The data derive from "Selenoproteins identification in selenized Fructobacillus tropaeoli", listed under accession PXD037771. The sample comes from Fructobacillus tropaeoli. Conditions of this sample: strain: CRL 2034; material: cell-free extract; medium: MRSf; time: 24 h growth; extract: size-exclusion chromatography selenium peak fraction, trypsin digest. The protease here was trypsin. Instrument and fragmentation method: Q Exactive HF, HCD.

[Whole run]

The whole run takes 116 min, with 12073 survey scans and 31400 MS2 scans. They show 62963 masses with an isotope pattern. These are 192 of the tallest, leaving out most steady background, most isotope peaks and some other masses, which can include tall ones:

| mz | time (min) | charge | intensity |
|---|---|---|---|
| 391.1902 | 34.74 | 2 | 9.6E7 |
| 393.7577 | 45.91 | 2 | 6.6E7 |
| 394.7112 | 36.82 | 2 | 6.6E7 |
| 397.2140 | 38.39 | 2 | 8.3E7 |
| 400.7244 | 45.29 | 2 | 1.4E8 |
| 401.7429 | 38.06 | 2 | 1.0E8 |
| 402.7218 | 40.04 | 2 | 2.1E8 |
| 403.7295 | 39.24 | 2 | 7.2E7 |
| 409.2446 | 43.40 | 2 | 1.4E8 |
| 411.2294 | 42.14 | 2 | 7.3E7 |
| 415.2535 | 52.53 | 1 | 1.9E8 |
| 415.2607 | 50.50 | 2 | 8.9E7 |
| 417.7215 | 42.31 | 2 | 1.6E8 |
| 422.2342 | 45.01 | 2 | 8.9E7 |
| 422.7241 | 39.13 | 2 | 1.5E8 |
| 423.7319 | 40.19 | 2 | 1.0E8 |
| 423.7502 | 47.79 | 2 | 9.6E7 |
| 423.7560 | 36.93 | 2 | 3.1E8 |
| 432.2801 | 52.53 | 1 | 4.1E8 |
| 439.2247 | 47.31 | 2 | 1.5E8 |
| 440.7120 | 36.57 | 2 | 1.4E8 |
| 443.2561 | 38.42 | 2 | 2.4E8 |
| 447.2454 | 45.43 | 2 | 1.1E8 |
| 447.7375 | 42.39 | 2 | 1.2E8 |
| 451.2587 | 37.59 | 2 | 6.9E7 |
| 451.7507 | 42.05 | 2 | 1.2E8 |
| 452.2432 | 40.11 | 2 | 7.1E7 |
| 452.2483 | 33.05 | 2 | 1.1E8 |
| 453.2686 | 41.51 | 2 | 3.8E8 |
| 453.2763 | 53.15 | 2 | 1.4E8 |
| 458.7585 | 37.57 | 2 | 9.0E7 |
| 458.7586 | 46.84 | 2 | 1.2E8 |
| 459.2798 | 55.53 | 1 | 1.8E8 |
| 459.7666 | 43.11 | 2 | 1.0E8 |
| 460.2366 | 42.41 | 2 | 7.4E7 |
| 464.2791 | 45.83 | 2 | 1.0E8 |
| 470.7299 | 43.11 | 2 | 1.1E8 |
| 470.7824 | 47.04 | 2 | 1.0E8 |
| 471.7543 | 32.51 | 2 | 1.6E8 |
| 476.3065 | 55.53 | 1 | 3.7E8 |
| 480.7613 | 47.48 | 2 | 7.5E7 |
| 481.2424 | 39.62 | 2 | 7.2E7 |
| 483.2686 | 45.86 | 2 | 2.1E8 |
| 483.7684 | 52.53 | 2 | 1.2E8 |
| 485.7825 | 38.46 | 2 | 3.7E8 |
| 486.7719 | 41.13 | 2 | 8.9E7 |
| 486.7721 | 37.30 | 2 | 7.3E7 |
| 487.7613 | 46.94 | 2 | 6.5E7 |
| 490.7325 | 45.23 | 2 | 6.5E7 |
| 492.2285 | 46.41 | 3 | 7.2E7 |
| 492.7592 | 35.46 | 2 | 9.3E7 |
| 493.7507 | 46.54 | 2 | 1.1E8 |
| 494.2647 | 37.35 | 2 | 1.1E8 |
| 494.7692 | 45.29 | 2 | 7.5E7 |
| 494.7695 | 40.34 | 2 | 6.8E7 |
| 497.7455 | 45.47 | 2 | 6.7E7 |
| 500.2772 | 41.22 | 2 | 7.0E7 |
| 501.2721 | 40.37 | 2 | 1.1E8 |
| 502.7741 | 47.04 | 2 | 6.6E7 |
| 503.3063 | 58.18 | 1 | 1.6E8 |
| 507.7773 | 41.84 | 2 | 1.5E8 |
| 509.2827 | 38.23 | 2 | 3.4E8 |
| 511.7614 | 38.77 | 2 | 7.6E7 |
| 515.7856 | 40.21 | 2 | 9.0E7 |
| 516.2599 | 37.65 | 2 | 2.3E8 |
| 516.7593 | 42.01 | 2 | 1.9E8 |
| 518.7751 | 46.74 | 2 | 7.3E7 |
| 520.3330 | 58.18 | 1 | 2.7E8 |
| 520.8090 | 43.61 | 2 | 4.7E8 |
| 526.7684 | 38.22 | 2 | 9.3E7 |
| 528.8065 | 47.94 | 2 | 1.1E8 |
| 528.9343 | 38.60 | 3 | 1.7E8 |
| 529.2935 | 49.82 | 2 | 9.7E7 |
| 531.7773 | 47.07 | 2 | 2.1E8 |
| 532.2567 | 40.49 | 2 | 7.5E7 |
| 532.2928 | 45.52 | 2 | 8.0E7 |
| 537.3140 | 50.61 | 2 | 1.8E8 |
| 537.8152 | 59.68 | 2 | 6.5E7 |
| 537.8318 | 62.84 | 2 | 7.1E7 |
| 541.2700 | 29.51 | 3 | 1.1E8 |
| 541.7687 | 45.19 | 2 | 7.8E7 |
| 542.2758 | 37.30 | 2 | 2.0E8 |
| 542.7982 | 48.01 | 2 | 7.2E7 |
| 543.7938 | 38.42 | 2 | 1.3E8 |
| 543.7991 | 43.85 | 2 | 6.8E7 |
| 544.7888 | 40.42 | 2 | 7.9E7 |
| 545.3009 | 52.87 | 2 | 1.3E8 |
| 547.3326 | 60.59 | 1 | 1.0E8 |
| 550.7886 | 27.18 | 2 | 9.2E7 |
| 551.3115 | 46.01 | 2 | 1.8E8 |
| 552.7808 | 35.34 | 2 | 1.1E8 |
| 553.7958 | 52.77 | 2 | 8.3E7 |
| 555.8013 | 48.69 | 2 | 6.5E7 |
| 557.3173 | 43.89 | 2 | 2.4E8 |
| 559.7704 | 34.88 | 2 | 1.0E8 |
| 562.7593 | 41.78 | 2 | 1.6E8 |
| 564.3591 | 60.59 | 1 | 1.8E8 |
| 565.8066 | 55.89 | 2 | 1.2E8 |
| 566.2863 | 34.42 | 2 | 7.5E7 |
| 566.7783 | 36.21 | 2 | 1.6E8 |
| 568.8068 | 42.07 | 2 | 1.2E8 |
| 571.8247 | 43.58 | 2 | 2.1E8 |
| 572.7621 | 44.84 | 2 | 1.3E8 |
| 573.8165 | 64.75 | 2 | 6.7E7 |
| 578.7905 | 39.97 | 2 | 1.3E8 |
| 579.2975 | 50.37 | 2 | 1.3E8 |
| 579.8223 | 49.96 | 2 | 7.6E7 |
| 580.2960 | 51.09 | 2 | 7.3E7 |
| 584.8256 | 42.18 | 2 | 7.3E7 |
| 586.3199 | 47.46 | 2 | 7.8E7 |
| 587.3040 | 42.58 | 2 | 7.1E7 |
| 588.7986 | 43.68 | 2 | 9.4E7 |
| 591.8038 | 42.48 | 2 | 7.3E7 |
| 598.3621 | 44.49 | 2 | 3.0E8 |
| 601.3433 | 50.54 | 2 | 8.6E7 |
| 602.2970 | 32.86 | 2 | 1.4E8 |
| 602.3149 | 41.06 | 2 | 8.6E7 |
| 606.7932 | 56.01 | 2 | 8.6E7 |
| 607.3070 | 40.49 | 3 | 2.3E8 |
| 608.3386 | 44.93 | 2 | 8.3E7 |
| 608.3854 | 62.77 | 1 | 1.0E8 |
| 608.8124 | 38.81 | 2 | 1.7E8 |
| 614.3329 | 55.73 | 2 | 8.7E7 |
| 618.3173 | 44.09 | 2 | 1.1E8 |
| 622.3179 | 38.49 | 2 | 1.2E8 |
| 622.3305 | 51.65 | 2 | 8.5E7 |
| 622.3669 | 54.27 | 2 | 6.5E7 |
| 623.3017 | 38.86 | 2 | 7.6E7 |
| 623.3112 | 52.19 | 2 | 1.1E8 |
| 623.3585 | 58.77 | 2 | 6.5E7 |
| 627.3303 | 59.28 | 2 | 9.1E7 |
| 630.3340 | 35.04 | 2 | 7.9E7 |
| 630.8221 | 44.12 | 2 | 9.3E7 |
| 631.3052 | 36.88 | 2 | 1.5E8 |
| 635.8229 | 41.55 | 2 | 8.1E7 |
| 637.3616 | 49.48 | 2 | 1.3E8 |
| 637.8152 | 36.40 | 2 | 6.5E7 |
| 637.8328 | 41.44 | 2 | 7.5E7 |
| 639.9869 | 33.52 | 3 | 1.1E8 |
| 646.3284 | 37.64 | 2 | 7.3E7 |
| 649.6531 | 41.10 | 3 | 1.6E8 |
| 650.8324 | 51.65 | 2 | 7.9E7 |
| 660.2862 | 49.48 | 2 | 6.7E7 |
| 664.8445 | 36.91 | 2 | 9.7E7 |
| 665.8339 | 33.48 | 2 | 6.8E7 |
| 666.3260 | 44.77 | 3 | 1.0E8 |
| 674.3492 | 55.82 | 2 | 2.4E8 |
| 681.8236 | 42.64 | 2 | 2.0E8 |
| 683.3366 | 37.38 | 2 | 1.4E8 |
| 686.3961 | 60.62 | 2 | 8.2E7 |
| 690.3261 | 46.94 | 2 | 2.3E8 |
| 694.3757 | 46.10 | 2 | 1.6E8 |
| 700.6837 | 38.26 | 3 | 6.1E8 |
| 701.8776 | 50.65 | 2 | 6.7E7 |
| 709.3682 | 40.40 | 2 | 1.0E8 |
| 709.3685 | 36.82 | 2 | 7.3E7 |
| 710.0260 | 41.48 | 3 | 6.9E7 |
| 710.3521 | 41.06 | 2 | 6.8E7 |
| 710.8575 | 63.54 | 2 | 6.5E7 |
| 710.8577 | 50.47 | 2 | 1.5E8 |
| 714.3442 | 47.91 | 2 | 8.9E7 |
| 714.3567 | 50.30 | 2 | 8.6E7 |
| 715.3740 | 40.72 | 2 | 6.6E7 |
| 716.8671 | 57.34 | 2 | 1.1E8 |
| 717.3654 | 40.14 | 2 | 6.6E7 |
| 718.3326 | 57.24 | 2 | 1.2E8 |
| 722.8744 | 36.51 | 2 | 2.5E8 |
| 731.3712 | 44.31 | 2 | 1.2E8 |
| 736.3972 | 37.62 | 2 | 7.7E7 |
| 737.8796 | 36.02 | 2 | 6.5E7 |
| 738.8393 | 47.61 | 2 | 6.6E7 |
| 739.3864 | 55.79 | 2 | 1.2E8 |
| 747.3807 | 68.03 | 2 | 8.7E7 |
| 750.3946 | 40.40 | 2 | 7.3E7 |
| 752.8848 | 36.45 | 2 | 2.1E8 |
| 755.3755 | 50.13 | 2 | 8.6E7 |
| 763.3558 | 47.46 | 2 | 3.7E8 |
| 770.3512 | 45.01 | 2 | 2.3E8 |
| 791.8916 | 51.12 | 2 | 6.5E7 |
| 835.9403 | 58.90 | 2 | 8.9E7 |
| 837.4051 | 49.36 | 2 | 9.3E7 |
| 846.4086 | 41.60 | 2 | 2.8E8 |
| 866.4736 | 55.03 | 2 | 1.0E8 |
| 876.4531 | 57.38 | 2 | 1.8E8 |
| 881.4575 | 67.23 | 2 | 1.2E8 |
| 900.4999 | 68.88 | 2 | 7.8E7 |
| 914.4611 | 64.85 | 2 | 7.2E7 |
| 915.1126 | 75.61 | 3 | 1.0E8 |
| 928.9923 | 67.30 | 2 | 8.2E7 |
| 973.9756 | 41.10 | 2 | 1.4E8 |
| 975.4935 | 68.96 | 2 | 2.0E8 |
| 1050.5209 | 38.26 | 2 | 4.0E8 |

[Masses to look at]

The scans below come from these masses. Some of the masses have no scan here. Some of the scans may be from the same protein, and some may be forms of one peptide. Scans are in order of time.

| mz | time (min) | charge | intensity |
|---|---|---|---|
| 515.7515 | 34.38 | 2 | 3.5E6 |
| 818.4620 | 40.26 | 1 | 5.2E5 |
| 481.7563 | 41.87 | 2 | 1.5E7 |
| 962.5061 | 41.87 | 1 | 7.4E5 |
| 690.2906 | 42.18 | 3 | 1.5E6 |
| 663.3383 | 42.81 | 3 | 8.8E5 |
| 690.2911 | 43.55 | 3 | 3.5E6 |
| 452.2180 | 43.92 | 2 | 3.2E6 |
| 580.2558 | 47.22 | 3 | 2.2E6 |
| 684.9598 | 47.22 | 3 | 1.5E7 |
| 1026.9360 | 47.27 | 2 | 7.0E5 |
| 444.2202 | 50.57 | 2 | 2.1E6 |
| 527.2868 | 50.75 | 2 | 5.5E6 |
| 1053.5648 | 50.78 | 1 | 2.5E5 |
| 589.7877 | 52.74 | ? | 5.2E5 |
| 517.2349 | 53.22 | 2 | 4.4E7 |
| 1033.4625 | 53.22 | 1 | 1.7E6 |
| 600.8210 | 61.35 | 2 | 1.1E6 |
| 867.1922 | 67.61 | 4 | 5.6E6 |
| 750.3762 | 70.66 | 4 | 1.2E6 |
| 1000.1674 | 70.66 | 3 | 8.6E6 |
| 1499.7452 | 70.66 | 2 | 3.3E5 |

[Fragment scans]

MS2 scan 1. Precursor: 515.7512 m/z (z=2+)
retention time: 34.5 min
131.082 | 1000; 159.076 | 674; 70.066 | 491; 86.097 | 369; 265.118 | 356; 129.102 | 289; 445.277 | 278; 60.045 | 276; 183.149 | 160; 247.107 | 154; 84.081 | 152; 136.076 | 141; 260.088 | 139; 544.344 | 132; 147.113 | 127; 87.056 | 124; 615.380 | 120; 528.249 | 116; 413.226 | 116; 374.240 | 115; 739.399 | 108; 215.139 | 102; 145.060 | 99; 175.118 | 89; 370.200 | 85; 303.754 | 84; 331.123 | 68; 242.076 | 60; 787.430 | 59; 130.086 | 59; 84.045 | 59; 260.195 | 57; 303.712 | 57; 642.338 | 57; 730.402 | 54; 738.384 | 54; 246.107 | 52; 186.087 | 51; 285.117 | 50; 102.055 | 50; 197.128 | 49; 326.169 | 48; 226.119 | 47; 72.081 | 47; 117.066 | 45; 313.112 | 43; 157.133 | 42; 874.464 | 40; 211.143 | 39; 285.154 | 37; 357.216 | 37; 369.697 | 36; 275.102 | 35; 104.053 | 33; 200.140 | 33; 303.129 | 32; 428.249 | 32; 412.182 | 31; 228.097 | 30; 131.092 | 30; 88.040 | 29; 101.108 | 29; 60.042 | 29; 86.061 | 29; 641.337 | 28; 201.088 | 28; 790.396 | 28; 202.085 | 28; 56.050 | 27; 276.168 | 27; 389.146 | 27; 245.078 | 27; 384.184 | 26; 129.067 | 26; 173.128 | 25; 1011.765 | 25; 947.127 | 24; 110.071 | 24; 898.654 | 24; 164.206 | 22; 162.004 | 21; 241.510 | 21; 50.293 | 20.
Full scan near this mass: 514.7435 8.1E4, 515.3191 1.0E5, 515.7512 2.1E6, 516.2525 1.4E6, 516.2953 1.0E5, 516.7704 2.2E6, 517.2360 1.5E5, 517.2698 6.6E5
Candidate peptides:
1. EYPLDHTR (confidence 0.99)
Source protein: Elongation factor G (fusA, A0A3F3HA15)
Peak annotations:
imm. P 70.07
imm. E-H2O 84.05
imm. L/I 86.10
imm. D 88.04
a1 102.06
imm. H 110.07
imm. Y 136.08
y1 175.12
a2 265.12
b2-H2O 275.10
y2 276.17
int PLD 326.17
y6(2+) 369.70
y3 413.23
y4 528.25
y5 641.34
y6 738.38

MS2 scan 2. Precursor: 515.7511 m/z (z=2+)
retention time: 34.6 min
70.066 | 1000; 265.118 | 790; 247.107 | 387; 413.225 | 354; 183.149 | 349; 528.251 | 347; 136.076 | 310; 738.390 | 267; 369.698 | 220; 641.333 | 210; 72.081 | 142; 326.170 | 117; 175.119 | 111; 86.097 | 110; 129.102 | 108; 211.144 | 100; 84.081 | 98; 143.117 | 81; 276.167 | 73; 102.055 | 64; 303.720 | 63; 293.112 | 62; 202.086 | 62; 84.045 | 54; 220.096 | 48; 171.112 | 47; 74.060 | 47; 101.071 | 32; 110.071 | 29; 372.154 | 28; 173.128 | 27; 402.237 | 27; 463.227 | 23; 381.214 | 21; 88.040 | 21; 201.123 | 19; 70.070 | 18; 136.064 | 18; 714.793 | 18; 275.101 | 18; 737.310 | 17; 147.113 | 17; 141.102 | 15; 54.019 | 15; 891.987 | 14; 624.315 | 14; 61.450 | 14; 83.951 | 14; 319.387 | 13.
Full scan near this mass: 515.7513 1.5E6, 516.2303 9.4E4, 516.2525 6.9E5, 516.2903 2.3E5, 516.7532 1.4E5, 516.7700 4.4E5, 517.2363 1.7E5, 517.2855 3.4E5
Same precursor as scan 1 and at about the same time. Shared peaks include scan 1's y1, y2, y3, y4, y5, y6 and y6(2+).
Candidate peptides:
1. EYPLDHTR (confidence 0.99)
Source protein: Elongation factor G (fusA, A0A3F3HA15)
Peak annotations:
imm. P 70.07
imm. T 74.06
imm. E-H2O 84.05
imm. L/I 86.10
imm. D 88.04
a1 102.06
imm. H 110.07
imm. Y 136.08
y1 175.12
int PL-CO 183.15
int PL 211.14
a2 265.12
b2-H2O 275.10
y2 276.17
b2 293.11
int PLD 326.17
y6(2+) 369.70
b3-H2O 372.15
y3 413.23
int PLDH 463.23
y4 528.25
y5-NH3 624.32
y5 641.33
y6 738.39

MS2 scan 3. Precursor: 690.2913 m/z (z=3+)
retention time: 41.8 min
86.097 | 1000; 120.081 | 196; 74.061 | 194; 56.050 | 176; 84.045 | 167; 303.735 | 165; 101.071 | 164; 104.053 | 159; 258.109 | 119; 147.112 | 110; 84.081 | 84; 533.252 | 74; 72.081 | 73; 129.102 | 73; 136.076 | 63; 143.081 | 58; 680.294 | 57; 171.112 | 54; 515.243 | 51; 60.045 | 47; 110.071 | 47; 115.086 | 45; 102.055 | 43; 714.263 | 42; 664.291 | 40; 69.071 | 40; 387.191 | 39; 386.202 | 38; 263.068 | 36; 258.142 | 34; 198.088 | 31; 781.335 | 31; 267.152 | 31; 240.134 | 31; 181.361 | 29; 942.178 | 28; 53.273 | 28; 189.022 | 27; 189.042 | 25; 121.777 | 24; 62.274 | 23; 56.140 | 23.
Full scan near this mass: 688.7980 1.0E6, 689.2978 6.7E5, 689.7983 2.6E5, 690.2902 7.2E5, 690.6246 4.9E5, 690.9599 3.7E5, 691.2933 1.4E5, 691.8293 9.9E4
Candidate peptides:
1. IGETHDGASQM[Oxidation]DFMEQEK (confidence 0.80)
2. IGETHDGASQMDFM[Oxidation]EQEK (confidence 0.10)
The fragments leave the site open.
Source protein: Elongation factor G (fusA, A0A3F3HA15)
Peak annotations (best match):
imm. S 60.05
y1(2+) 74.06
imm. E-H2O 84.05
imm. K-NH3 84.08
imm. L/I 86.10
imm. Q 101.07
imm. E 102.06
imm. M 104.05
imm. H 110.07
imm. F 120.08
y1-H2O 129.10
y1 147.11
b2 171.11
int EQ 258.11
y2-H2O 258.14
int M[Oxidation]D 263.07
y3-H2O 386.20
y3-NH3 387.19
y4-H2O 515.24
y4 533.25
y5 664.29
y11(2+) 680.29
b8 781.34

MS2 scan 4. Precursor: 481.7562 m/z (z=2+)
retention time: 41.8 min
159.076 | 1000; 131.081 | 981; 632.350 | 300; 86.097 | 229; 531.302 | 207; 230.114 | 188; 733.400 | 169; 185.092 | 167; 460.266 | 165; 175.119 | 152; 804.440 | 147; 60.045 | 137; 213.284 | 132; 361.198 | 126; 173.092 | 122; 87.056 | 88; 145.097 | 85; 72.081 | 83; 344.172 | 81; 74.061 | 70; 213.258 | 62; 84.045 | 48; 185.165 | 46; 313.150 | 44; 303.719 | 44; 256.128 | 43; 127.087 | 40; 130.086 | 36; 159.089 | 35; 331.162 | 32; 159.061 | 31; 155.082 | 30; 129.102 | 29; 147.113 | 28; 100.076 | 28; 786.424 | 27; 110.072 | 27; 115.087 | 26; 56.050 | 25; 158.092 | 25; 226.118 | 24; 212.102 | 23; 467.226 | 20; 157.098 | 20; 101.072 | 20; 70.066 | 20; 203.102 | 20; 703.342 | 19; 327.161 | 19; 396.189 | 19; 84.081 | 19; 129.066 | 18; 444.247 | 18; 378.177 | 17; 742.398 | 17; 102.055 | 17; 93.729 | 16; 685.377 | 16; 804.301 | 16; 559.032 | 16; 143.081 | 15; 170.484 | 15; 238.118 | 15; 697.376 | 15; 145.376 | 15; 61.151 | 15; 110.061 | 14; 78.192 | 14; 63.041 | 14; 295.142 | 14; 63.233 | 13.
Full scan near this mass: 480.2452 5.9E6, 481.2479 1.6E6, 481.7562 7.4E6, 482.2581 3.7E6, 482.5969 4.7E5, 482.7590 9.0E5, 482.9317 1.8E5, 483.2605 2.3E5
Candidate peptides:
1. SAATTAVWR (confidence 0.99)
Source protein: Elongation factor G (fusA, A0A3F3HA15)
Peak annotations:
a1 60.05
imm. V 72.08
imm. T 74.06
int AA-CO 115.09
a2 131.08
int AA 143.08
int AT-CO 145.10
int AT-H2O 155.08
y1-NH3 158.09
b2 159.08
imm. W 159.09
int AT 173.09
y1 175.12
int TT-H2O 185.09
int TT 203.10
b3-H2O 212.10
b3 230.11
b4-H2O 313.15
b4 331.16
y2-NH3 344.17
y2 361.20
y3 460.27
y4 531.30
y5 632.35
y6 733.40
y7-H2O 786.42
y7 804.44

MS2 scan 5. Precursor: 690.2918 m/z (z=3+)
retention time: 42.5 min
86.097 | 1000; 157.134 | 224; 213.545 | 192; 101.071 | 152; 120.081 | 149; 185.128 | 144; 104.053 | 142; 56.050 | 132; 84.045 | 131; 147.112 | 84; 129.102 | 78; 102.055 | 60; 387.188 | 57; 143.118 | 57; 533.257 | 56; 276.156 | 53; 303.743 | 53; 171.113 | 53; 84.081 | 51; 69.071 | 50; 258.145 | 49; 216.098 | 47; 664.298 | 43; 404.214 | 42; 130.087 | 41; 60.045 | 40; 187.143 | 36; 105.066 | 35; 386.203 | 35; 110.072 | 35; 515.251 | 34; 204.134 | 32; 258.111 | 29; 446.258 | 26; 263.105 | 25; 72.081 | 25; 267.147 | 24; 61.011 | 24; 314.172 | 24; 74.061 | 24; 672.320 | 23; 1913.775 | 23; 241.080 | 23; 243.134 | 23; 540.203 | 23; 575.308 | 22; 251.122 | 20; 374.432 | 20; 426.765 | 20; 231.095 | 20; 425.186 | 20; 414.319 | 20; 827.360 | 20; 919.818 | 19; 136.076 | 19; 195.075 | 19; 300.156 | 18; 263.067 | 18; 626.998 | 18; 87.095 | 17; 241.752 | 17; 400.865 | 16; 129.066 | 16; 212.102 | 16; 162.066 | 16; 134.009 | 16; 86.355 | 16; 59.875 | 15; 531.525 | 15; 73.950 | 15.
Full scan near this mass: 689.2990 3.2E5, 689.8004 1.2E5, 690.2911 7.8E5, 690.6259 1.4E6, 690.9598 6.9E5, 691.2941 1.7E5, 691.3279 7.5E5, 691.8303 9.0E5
Candidate peptides:
1. IGETHDGASQM[Oxidation]DFMEQEK (confidence 0.80)
2. IGETHDGASQMDFM[Oxidation]EQEK (confidence 0.05)
The fragments leave the site open.
Source protein: Elongation factor G (fusA, A0A3F3HA15)
Peak annotations (best match):
imm. S 60.05
y1(2+) 74.06
imm. E-H2O 84.05
imm. K-NH3 84.08
imm. L/I 86.10
imm. Q 101.07
imm. E 102.06
imm. M 104.05
imm. H 110.07
imm. F 120.08
int GA 129.07
y1-H2O 129.10
y1-NH3 130.09
a2 143.12
y1 147.11
b2 171.11
int SQ 216.10
int ET 231.10
int EQ 258.11
y2-H2O 258.15
int DF 263.11
y2 276.16
b3 300.16
y3-H2O 386.20
y3-NH3 387.19
y3 404.21
y4-H2O 515.25
y4 533.26
y5 664.30

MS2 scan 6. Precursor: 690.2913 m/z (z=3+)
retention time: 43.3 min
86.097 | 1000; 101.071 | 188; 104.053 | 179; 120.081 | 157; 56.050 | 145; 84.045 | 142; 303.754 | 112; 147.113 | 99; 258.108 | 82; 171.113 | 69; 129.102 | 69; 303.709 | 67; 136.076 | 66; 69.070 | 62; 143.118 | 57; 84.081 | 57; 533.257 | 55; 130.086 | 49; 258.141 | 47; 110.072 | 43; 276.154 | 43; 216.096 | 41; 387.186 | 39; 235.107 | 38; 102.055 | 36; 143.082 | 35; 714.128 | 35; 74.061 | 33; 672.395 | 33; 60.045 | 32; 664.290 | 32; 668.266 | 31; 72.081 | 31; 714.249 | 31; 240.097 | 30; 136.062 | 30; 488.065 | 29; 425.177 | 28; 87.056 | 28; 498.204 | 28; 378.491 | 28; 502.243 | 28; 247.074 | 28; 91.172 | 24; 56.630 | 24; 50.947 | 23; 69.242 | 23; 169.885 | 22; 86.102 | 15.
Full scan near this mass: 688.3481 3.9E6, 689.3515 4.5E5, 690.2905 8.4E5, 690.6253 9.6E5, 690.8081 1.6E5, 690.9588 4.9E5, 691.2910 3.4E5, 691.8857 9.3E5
Candidate peptides:
1. IGETHDGASQM[Oxidation]DFMEQEK (confidence 0.80)
2. IGETHDGASQMDFM[Oxidation]EQEK (confidence 0.05)
The fragments leave the site open.
Source protein: Elongation factor G (fusA, A0A3F3HA15)
Peak annotations (best match):
imm. S 60.05
y1(2+) 74.06
imm. E-H2O 84.05
imm. K-NH3 84.08
imm. L/I 86.10
imm. Q 101.07
imm. E 102.06
imm. M 104.05
imm. H 110.07
imm. F 120.08
y1-H2O 129.10
y1-NH3 130.09
a2 143.12
y1 147.11
b2 171.11
int SQ 216.10
int EQ-H2O 240.10
int EQ 258.11
y2-H2O 258.14
y2 276.15
y3-NH3 387.19
int GETH 425.18
y4 533.26
y5 664.29

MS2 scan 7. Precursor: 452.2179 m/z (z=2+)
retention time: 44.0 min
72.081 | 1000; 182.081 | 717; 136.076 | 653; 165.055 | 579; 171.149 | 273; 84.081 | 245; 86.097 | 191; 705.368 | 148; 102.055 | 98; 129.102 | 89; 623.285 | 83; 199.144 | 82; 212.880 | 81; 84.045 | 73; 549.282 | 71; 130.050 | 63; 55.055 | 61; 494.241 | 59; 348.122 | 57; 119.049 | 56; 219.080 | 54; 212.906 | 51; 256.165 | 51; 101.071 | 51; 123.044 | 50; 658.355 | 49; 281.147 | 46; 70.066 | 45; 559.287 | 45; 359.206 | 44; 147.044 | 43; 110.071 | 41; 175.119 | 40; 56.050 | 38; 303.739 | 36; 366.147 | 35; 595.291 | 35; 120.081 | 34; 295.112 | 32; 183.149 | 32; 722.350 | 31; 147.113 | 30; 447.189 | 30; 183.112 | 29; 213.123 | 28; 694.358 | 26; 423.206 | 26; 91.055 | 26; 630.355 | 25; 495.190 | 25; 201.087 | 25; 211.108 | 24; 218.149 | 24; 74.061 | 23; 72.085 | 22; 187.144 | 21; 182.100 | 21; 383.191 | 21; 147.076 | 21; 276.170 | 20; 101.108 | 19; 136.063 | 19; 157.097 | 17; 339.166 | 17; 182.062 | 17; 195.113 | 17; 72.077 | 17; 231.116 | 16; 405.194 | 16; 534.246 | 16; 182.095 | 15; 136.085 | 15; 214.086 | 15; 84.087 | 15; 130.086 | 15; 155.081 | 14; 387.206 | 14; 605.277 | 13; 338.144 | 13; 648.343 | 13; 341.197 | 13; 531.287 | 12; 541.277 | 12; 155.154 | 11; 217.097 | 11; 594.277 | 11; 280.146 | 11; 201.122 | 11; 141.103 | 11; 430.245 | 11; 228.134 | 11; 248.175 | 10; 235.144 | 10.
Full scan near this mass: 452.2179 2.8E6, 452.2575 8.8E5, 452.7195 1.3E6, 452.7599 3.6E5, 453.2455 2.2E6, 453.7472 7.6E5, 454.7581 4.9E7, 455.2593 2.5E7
Candidate peptides:
1. KFM[Oxidation]AEVY (confidence 0.95)
Source protein: Elongation factor Tu (tuf, A0A3F3H228)
Peak annotations:
imm. V 72.08
imm. E-H2O 84.05
imm. K-NH3 84.08
a1 101.11
imm. E 102.06
imm. F 120.08
imm. Y 136.08
y1 182.08
int AE 201.09
int M[Oxidation]A 219.08
a2 248.18
b2 276.17
y2 281.15
int FM[Oxidation] 295.11
int M[Oxidation]AE 348.12
b3-CH4SO 359.21
int FM[Oxidation]A 366.15
b3-H2O 405.19
b3 423.21
b4-CH4SO 430.25
int M[Oxidation]AEV 447.19
b4 494.24
int FM[Oxidation]AE 495.19
b5-CH4SO 559.29
a5 595.29
b5-H2O 605.28
b5 623.29
b6-CH4SO 658.36
a6 694.36
b6 722.35

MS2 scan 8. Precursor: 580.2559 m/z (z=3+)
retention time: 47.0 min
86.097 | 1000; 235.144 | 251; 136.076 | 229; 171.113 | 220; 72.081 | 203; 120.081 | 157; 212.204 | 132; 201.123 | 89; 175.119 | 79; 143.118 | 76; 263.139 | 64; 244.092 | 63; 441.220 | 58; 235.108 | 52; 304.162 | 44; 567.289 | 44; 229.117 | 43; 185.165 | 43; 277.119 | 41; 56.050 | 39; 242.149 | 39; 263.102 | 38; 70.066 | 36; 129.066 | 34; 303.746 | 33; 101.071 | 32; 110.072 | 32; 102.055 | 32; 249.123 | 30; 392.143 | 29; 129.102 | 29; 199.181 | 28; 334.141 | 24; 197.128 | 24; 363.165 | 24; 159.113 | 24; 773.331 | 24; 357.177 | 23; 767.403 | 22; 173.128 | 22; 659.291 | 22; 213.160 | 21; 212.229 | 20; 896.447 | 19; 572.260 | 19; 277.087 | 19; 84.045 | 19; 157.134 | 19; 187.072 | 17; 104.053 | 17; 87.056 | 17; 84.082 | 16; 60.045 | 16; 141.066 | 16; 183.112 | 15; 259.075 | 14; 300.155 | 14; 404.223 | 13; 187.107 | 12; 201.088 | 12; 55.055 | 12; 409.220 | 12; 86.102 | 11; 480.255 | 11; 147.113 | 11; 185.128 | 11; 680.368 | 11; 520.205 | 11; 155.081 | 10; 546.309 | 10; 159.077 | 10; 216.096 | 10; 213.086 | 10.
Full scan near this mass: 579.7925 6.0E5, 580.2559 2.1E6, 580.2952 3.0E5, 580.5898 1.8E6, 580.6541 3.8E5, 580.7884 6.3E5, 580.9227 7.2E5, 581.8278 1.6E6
Candidate peptides:
1. LGADFEM[Oxidation]SVNSMHER (confidence 0.99)
Source protein: Elongation factor G (fusA, A0A3F3HA15)
Peak annotations:
imm. S 60.05
imm. V 72.08
imm. E-H2O 84.05
imm. L/I 86.10
imm. N 87.06
int GA-CO 101.07
imm. E 102.06
imm. M 104.05
imm. H 110.07
imm. F 120.08
int GA 129.07
a2 143.12
int AD-CO 159.08
int SV-CO 159.11
b2 171.11
y1 175.12
int AD 187.07
int SV 187.11
int DF-CO 235.11
b3 242.15
int GAD 244.09
int FE-CO 249.12
int EM[Oxidation]-H2O 259.08
int DF 263.10
int EM[Oxidation] 277.09
int FE 277.12
y2 304.16
int ADF 334.14
b4 357.18
int DFE 392.14
y3 441.22
y4 572.26
y5 659.29
y6 773.33
Likely co-fragmented peptide: YVESLSAYAR (2+), giving b2 263.14, y3 409.22, y4 480.26, y5 567.29, y6 680.37, y7 767.40, y8 896.45

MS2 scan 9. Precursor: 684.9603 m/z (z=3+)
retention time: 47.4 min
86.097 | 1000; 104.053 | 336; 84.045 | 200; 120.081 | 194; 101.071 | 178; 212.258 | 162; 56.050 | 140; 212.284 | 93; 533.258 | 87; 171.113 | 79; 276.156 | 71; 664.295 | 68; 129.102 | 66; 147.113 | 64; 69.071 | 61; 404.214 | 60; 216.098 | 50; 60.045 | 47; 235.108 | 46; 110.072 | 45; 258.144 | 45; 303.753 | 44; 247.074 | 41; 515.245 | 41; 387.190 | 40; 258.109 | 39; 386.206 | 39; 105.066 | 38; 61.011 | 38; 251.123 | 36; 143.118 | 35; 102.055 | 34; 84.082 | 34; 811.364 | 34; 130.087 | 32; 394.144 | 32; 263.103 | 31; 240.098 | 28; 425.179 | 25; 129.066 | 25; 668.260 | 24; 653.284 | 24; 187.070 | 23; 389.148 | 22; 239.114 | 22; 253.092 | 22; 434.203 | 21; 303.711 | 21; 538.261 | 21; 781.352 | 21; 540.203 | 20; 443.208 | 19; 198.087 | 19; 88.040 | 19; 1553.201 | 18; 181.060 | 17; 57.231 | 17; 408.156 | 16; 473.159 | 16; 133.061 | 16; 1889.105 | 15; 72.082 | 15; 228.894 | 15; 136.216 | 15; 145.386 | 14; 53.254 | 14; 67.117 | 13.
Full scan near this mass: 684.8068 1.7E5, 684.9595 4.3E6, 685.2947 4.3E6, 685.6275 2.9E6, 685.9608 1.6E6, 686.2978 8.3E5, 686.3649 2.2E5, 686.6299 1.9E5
Candidate peptides:
1. IGETHDGASQMDFMEQEK (confidence 0.99)
Source protein: Elongation factor G (fusA, A0A3F3HA15)
Peak annotations:
imm. S 60.05
imm. E-H2O 84.05
imm. K-NH3 84.08
imm. L/I 86.10
imm. D 88.04
imm. Q 101.07
imm. E 102.06
imm. M 104.05
imm. H 110.07
imm. F 120.08
int GA 129.07
y1-H2O 129.10
y1-NH3 130.09
a2 143.12
y1 147.11
b2 171.11
int GE 187.07
int SQ-H2O 198.09
int SQ 216.10
int DF-CO 235.11
int TH 239.11
int EQ-H2O 240.10
int MD 247.07
int HD 253.09
int EQ 258.11
y2-H2O 258.14
int DF 263.10
y2 276.16
y3-H2O 386.21
y3-NH3 387.19
int MEQ 389.15
int MDF 394.14
y3 404.21
int FME 408.16
int GETH 425.18
y4-H2O 515.25
y4 533.26
b5 538.26
b6 653.28
y5 664.30
b8 781.35
y6 811.36

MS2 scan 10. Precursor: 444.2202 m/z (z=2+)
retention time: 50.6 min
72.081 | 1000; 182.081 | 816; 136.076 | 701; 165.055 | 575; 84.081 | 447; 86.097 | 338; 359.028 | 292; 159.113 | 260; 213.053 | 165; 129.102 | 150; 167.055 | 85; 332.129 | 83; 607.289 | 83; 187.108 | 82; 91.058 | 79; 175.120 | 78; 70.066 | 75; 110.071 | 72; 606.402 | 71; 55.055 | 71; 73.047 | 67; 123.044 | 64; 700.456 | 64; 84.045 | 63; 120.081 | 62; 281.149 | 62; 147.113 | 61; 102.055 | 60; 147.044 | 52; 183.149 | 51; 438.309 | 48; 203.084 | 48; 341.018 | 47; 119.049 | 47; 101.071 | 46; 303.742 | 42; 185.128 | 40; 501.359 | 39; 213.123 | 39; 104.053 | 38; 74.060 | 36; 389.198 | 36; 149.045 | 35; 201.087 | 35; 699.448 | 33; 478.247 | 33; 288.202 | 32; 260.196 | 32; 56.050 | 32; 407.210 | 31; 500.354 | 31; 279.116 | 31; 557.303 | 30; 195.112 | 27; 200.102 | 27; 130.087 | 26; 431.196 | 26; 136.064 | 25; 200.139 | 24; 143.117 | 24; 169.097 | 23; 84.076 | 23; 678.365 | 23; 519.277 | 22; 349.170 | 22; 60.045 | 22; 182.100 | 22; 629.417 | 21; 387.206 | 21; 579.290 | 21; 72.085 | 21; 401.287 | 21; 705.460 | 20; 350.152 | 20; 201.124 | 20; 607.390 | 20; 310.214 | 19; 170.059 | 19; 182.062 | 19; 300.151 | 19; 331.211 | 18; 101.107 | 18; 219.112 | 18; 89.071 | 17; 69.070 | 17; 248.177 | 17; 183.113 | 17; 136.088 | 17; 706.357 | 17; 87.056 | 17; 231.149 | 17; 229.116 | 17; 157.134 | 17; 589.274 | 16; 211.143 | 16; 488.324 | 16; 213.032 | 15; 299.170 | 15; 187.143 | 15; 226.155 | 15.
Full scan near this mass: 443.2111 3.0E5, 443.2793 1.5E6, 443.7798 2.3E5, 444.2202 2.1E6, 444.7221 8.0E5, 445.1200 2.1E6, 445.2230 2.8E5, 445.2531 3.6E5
Against scan 7, this peptide measures about 16.00 Da lighter. The peaks in common include that scan's y1 and y2. Shifted by that mass: that scan's b3 to 407.21, b4 to 478.25, b5 to 607.29, b6 to 706.36.
Candidate peptides:
1. KFMAEVY (confidence 0.80)
Source protein: Elongation factor Tu (tuf, A0A3F3H228), if the peptide is right
Peak annotations:
imm. V 72.08
imm. E-H2O 84.05
imm. K-NH3 84.08
a1 101.11
imm. E 102.06
imm. M 104.05
imm. F 120.08
imm. Y 136.08
y1 182.08
a2 248.18
y2 281.15
int MAE 332.13
int FMA 350.15
b3-H2O 389.20
b3 407.21
int MAEV 431.20
b4 478.25
a5 579.29
b5-H2O 589.27
b5 607.29
a6 678.37
b6 706.36

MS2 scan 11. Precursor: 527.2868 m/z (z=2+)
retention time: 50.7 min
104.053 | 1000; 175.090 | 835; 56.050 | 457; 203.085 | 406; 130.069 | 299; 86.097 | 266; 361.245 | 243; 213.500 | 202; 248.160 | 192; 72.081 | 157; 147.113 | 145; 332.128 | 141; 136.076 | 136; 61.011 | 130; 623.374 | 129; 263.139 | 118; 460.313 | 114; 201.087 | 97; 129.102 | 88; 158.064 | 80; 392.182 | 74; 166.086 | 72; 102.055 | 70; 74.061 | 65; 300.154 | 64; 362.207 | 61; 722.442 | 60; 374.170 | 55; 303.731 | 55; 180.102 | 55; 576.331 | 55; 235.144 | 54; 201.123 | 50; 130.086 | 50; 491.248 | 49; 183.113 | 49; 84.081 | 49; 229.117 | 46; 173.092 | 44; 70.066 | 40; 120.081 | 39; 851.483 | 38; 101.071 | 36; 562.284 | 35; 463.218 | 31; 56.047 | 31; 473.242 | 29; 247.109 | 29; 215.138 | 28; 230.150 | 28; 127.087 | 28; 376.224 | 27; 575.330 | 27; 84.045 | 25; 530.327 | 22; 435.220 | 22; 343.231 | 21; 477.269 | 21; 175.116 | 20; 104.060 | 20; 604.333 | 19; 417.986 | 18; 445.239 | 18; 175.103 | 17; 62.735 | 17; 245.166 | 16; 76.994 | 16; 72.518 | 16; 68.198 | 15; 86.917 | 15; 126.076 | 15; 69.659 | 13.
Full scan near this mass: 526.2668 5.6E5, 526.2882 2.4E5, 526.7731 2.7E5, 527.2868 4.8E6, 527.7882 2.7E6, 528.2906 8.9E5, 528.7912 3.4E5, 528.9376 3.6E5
Candidate peptides:
1. MAEVYVLTK (confidence 0.99)
Source protein: Elongation factor Tu (tuf, A0A3F3H228)
Peak annotations:
imm. V 72.08
imm. T 74.06
imm. E-H2O 84.05
imm. K-NH3 84.08
imm. L/I 86.10
imm. E 102.06
imm. M 104.05
y1-H2O 129.10
y1-NH3 130.09
imm. Y 136.08
y1 147.11
int AE-CO 173.09
a2 175.09
int AE 201.09
int EV-CO 201.12
b2 203.09
int LT 215.14
int EV 229.12
y2-H2O 230.15
int VY-CO 235.14
y2 248.16
int VY 263.14
int AEV 300.15
b3 332.13
y3-H2O 343.23
y3 361.25
int VYV 362.21
int EVY-H2O 374.17
int YVL 376.22
int EVY 392.18
y4 460.31
int AEVY 463.22
int YVLT 477.27
int EVYV 491.25
y5 623.37
y6 722.44
y7 851.48

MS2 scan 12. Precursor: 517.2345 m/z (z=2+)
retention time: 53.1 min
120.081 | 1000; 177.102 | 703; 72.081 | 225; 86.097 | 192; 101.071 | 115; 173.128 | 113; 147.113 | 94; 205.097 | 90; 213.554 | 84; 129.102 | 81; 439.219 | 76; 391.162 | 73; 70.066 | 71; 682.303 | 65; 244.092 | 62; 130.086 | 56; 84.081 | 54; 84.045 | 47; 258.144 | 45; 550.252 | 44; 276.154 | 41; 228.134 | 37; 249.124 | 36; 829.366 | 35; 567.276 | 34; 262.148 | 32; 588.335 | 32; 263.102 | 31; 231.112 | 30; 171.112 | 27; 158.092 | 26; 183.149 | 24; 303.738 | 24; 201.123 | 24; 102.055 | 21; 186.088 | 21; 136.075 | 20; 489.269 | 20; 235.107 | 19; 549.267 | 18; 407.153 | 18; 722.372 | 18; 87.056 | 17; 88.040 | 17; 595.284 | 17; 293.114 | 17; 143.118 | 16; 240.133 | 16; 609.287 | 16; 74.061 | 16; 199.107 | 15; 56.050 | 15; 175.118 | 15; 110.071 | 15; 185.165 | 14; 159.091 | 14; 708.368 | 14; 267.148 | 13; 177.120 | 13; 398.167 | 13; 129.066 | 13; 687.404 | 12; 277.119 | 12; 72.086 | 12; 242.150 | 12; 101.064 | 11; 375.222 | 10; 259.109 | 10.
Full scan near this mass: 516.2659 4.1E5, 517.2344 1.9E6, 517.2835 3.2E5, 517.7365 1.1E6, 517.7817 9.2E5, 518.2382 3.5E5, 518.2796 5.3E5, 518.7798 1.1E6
Candidate peptides:
1. GFFDQYEK (confidence 0.99)
Source protein: Elongation factor G (fusA, A0A3F3HA15)
Peak annotations:
imm. E-H2O 84.05
imm. K-NH3 84.08
imm. D 88.04
imm. Q 101.07
imm. E 102.06
imm. F 120.08
y1-H2O 129.10
y1-NH3 130.09
imm. Y 136.08
y1 147.11
a2 177.10
b2 205.10
int FD-CO 235.11
int DQ 244.09
y2-H2O 258.14
int FD 263.10
y2 276.15
int YE 293.11
int FDQ 391.16
int DQY 407.15
y3 439.22
y4-H2O 549.27
y4-NH3 550.25
y4 567.28
y5 682.30
y6 829.37
Likely co-fragmented peptide: EFAVVNLDK (2+), giving b2 277.12, y3 375.22, y4 489.27, y5 588.34, y6 687.40

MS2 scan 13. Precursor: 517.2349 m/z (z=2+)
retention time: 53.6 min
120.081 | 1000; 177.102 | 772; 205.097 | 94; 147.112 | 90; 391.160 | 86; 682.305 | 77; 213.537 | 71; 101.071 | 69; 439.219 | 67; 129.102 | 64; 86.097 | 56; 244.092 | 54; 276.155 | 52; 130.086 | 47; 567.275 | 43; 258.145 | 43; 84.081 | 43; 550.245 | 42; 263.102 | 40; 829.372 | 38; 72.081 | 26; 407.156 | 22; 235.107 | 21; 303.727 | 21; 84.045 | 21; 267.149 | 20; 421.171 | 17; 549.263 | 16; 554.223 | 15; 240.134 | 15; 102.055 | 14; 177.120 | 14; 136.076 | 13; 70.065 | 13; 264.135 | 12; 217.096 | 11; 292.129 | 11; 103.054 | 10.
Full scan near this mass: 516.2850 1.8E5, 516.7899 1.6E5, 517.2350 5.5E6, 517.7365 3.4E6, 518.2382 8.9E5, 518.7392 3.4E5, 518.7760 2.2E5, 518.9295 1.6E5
The same precursor as scan 12 and at about the same time. The peaks in common include scan 12's b2, y1, y2, y3, y4, y5 and y6.
Candidate peptides:
1. GFFDQYEK (confidence 0.99)
Source protein: Elongation factor G (fusA, A0A3F3HA15)
Peak annotations:
imm. E-H2O 84.05
imm. K-NH3 84.08
imm. Q 101.07
imm. E 102.06
imm. F 120.08
y1-H2O 129.10
y1-NH3 130.09
imm. Y 136.08
y1 147.11
a2 177.10
b2 205.10
int FD-CO 235.11
int DQ 244.09
y2-H2O 258.15
int FD 263.10
int QY-CO 264.14
y2 276.16
int QY 292.13
int FDQ 391.16
int DQY 407.16
int QYE 421.17
y3 439.22
y4-H2O 549.26
y4-NH3 550.25
int FDQY 554.22
y4 567.28
y5 682.31
y6 829.37

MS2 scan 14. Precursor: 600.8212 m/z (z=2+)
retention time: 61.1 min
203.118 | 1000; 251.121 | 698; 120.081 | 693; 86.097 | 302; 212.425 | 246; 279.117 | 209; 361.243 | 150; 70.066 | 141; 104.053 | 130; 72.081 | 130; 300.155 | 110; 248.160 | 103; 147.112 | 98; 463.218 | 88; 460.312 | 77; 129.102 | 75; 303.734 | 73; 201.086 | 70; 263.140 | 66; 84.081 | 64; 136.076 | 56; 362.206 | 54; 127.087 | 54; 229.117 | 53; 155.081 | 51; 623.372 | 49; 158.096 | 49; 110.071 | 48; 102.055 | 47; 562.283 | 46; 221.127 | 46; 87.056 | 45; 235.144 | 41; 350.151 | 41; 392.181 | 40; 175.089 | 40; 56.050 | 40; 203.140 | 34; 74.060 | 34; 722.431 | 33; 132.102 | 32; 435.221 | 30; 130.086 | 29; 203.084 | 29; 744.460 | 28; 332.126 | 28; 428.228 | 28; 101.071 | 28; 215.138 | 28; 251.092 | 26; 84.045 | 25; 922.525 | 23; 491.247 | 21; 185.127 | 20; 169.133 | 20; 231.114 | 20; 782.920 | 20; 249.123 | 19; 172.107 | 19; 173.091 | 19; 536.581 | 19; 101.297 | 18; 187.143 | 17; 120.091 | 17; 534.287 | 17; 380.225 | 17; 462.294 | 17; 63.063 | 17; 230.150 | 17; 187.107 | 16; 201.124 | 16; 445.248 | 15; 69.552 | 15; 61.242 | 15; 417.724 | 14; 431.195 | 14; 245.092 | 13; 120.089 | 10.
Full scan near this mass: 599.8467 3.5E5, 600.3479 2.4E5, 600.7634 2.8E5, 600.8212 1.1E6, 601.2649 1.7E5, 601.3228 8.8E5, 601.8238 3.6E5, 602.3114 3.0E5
Compared with scan 11, this peptide measures about 147.07 Da heavier. The peaks in common include scan 11's y1, y2, y3, y4, y5 and y6. Moved by the same mass: scan 11's b2 to 350.15 (b3 here).
Candidate peptides:
1. FMAEVYVLTK (confidence 0.99)
Source protein: Elongation factor Tu (tuf, A0A3F3H228)
Peak annotations:
imm. V 72.08
imm. T 74.06
imm. E-H2O 84.05
imm. K-NH3 84.08
imm. L/I 86.10
imm. E 102.06
imm. M 104.05
imm. F 120.08
y1-H2O 129.10
y1-NH3 130.09
imm. Y 136.08
y1 147.11
int AE-CO 173.09
int MA-CO 175.09
int LT-CO 187.14
int AE 201.09
int EV-CO 201.12
int MA 203.08
int LT 215.14
int EV 229.12
y2-H2O 230.15
int VY-CO 235.14
y2 248.16
a2 251.12
int VY 263.14
b2 279.12
int AEV 300.16
int MAE 332.13
b3 350.15
y3 361.24
int VYV 362.21
int EVY 392.18
int MAEV 431.20
y4 460.31
int AEVY 463.22
int EVYV 491.25
y5 623.37
y6 722.43
y8 922.53

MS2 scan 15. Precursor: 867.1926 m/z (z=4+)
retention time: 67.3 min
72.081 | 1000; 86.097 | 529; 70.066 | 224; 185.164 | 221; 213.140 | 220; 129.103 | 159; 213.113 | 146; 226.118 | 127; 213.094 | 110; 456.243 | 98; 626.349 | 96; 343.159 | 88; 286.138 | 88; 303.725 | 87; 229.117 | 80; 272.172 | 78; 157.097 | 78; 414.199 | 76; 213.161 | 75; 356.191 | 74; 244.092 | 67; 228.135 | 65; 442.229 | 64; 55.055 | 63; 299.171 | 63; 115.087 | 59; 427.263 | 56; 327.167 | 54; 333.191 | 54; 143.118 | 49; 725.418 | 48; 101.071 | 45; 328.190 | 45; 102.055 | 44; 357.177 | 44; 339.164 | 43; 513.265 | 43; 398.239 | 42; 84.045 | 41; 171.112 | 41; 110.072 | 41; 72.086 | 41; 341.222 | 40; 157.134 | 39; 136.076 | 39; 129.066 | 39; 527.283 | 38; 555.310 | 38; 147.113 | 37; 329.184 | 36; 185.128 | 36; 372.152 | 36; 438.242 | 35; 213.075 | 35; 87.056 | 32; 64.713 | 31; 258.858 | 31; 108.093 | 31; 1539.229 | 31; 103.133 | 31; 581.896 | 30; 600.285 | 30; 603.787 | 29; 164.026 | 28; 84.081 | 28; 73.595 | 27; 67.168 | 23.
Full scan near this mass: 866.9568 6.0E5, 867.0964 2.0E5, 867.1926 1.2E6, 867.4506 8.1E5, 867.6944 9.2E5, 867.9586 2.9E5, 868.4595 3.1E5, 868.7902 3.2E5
Candidate peptides:
1. VLDGAVAVLDGAAGVEPQTETVWHQATTYNVPR selected as M+1 (confidence 0.60)
Source protein: Elongation factor G (fusA, A0A3F3HA15), if the peptide is right
Peak annotations:
imm. P 70.07
imm. V 72.08
imm. E-H2O 84.05
imm. L/I 86.10
imm. N 87.06
imm. Q 101.07
imm. E 102.06
imm. H 110.07
int GA 129.07
int GV-CO 129.10
imm. Y 136.08
int AV-CO 143.12
int GV 157.10
int AV 171.11
a2 185.16
b2 213.16
int PQ 226.12
int GAV 228.14
int LD 229.12
int DGA 244.09
y2 272.17
int LDG 286.14
int GAVA 299.17
int PQT 327.17
b3 328.19
int DGAV 343.16
int LDGA 357.18
b5-H2O 438.24
b5 456.24
b6 555.31
b7 626.35
b8 725.42
b30-NH3(2+) 1539.23

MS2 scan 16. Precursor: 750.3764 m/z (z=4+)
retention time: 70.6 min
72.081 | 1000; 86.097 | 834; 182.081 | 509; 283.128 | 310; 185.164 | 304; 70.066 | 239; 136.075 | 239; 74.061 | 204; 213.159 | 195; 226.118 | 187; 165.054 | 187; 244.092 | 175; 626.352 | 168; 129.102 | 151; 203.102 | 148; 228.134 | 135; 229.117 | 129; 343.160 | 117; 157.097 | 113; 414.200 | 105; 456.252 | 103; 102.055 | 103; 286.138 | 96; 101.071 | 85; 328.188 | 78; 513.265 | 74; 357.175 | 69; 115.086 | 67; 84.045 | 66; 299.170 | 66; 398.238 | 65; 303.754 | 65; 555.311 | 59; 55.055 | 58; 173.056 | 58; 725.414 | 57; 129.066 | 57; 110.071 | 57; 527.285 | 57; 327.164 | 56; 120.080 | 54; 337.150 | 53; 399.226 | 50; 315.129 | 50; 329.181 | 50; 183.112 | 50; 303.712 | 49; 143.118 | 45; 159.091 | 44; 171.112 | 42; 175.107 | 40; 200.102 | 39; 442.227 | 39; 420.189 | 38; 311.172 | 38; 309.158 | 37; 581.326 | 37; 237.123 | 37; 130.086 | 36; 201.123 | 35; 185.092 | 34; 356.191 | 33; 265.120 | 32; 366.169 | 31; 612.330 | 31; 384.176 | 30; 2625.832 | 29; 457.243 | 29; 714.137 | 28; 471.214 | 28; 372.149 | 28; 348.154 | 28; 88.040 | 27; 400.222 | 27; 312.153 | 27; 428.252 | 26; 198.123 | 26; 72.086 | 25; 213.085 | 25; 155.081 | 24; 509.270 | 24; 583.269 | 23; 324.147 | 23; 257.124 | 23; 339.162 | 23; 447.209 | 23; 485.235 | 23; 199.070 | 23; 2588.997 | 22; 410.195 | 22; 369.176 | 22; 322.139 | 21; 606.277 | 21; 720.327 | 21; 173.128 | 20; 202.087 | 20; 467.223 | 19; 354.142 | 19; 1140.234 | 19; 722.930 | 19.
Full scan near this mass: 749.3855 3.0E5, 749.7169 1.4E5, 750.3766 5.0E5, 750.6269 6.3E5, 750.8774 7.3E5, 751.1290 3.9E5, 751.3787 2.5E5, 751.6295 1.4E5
Candidate peptides:
1. VLDGAVAVLDGAAGVEPQTETVWHQATTY (confidence 0.90)
Source protein: Elongation factor G (fusA, A0A3F3HA15)
Peak annotations:
imm. P 70.07
imm. V 72.08
imm. T 74.06
imm. E-H2O 84.05
imm. L/I 86.10
imm. D 88.04
imm. Q 101.07
imm. E 102.06
imm. H 110.07
int GA 129.07
int GV-CO 129.10
imm. Y 136.08
int AV-CO 143.12
int GV 157.10
imm. W 159.09
int AV 171.11
int DG 173.06
int TV-CO 173.13
int TT-CO 175.11
y1 182.08
int TV-H2O 183.11
int TT-H2O 185.09
a2 185.16
int PQ-CO 198.12
int QA 200.10
int TV 201.12
int TT 203.10
b2 213.16
int PQ 226.12
int GAV 228.13
int LD 229.12
int DGA 244.09
int GAAG 257.12
y2-H2O 265.12
y2 283.13
int LDG 286.14
int GAVA 299.17
int PQT-H2O 309.16
int DGAA 315.13
int WH 324.15
int PQT 327.16
b3 328.19
int DGAV 343.16
int LDGA 357.18
y3-H2O 366.17
y3 384.18
int AVLD 399.23
a5 428.25
b5 456.25
b6 555.31
y5 583.27
b7 626.35
y6 720.33
b8 725.41

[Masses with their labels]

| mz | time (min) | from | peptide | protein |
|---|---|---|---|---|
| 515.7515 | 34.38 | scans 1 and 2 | EYPLDHTR | fusA |
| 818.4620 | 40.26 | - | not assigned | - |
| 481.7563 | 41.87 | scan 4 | SAATTAVWR | fusA |
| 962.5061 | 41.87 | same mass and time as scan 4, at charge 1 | SAATTAVWR | fusA |
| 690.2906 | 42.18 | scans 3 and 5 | IGETHDGASQM[Oxidation]DFMEQEK (site uncertain) | fusA |
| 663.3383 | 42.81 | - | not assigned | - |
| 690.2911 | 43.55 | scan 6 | IGETHDGASQM[Oxidation]DFMEQEK (site uncertain) | fusA |
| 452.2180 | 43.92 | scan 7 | KFM[Oxidation]AEVY | tuf |
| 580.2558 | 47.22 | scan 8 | LGADFEM[Oxidation]SVNSMHER | fusA |
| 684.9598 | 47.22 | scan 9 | IGETHDGASQMDFMEQEK | fusA |
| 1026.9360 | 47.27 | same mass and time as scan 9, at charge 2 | IGETHDGASQMDFMEQEK | fusA |
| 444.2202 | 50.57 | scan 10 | KFMAEVY (uncertain) | tuf, if the peptide is right |
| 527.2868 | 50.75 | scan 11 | MAEVYVLTK | tuf |
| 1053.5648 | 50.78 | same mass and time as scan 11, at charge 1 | MAEVYVLTK | tuf |
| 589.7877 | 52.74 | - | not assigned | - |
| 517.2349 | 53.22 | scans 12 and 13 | GFFDQYEK | fusA |
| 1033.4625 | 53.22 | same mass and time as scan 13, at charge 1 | GFFDQYEK | fusA |
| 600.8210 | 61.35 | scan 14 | FMAEVYVLTK | tuf |
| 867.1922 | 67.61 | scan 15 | VLDGAVAVLDGAAGVEPQTETVWHQATTYNVPR selected as M+1 (uncertain) | fusA, if the peptide is right |
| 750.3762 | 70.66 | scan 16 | VLDGAVAVLDGAAGVEPQTETVWHQATTY | fusA |
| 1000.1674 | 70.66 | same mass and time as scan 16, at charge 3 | VLDGAVAVLDGAAGVEPQTETVWHQATTY | fusA |
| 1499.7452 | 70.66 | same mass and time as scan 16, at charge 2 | VLDGAVAVLDGAAGVEPQTETVWHQATTY | fusA |

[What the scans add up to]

- Scans 1, 2, 3, 4, 5, 6, 8, 9, 12, 13 and 16: 6 peptides of Elongation factor G (fusA, A0A3F3HA15). These scans cover residues 5-12, 41-58, 66-82, 108-136 and 150-164 of its 703 residues. Scan 15 may belong here too.
- Scans 7, 11 and 14: 3 peptides of Elongation factor Tu (tuf, A0A3F3H228). These scans cover residues 305-315 of its 395 residues. Scan 10 may belong here too.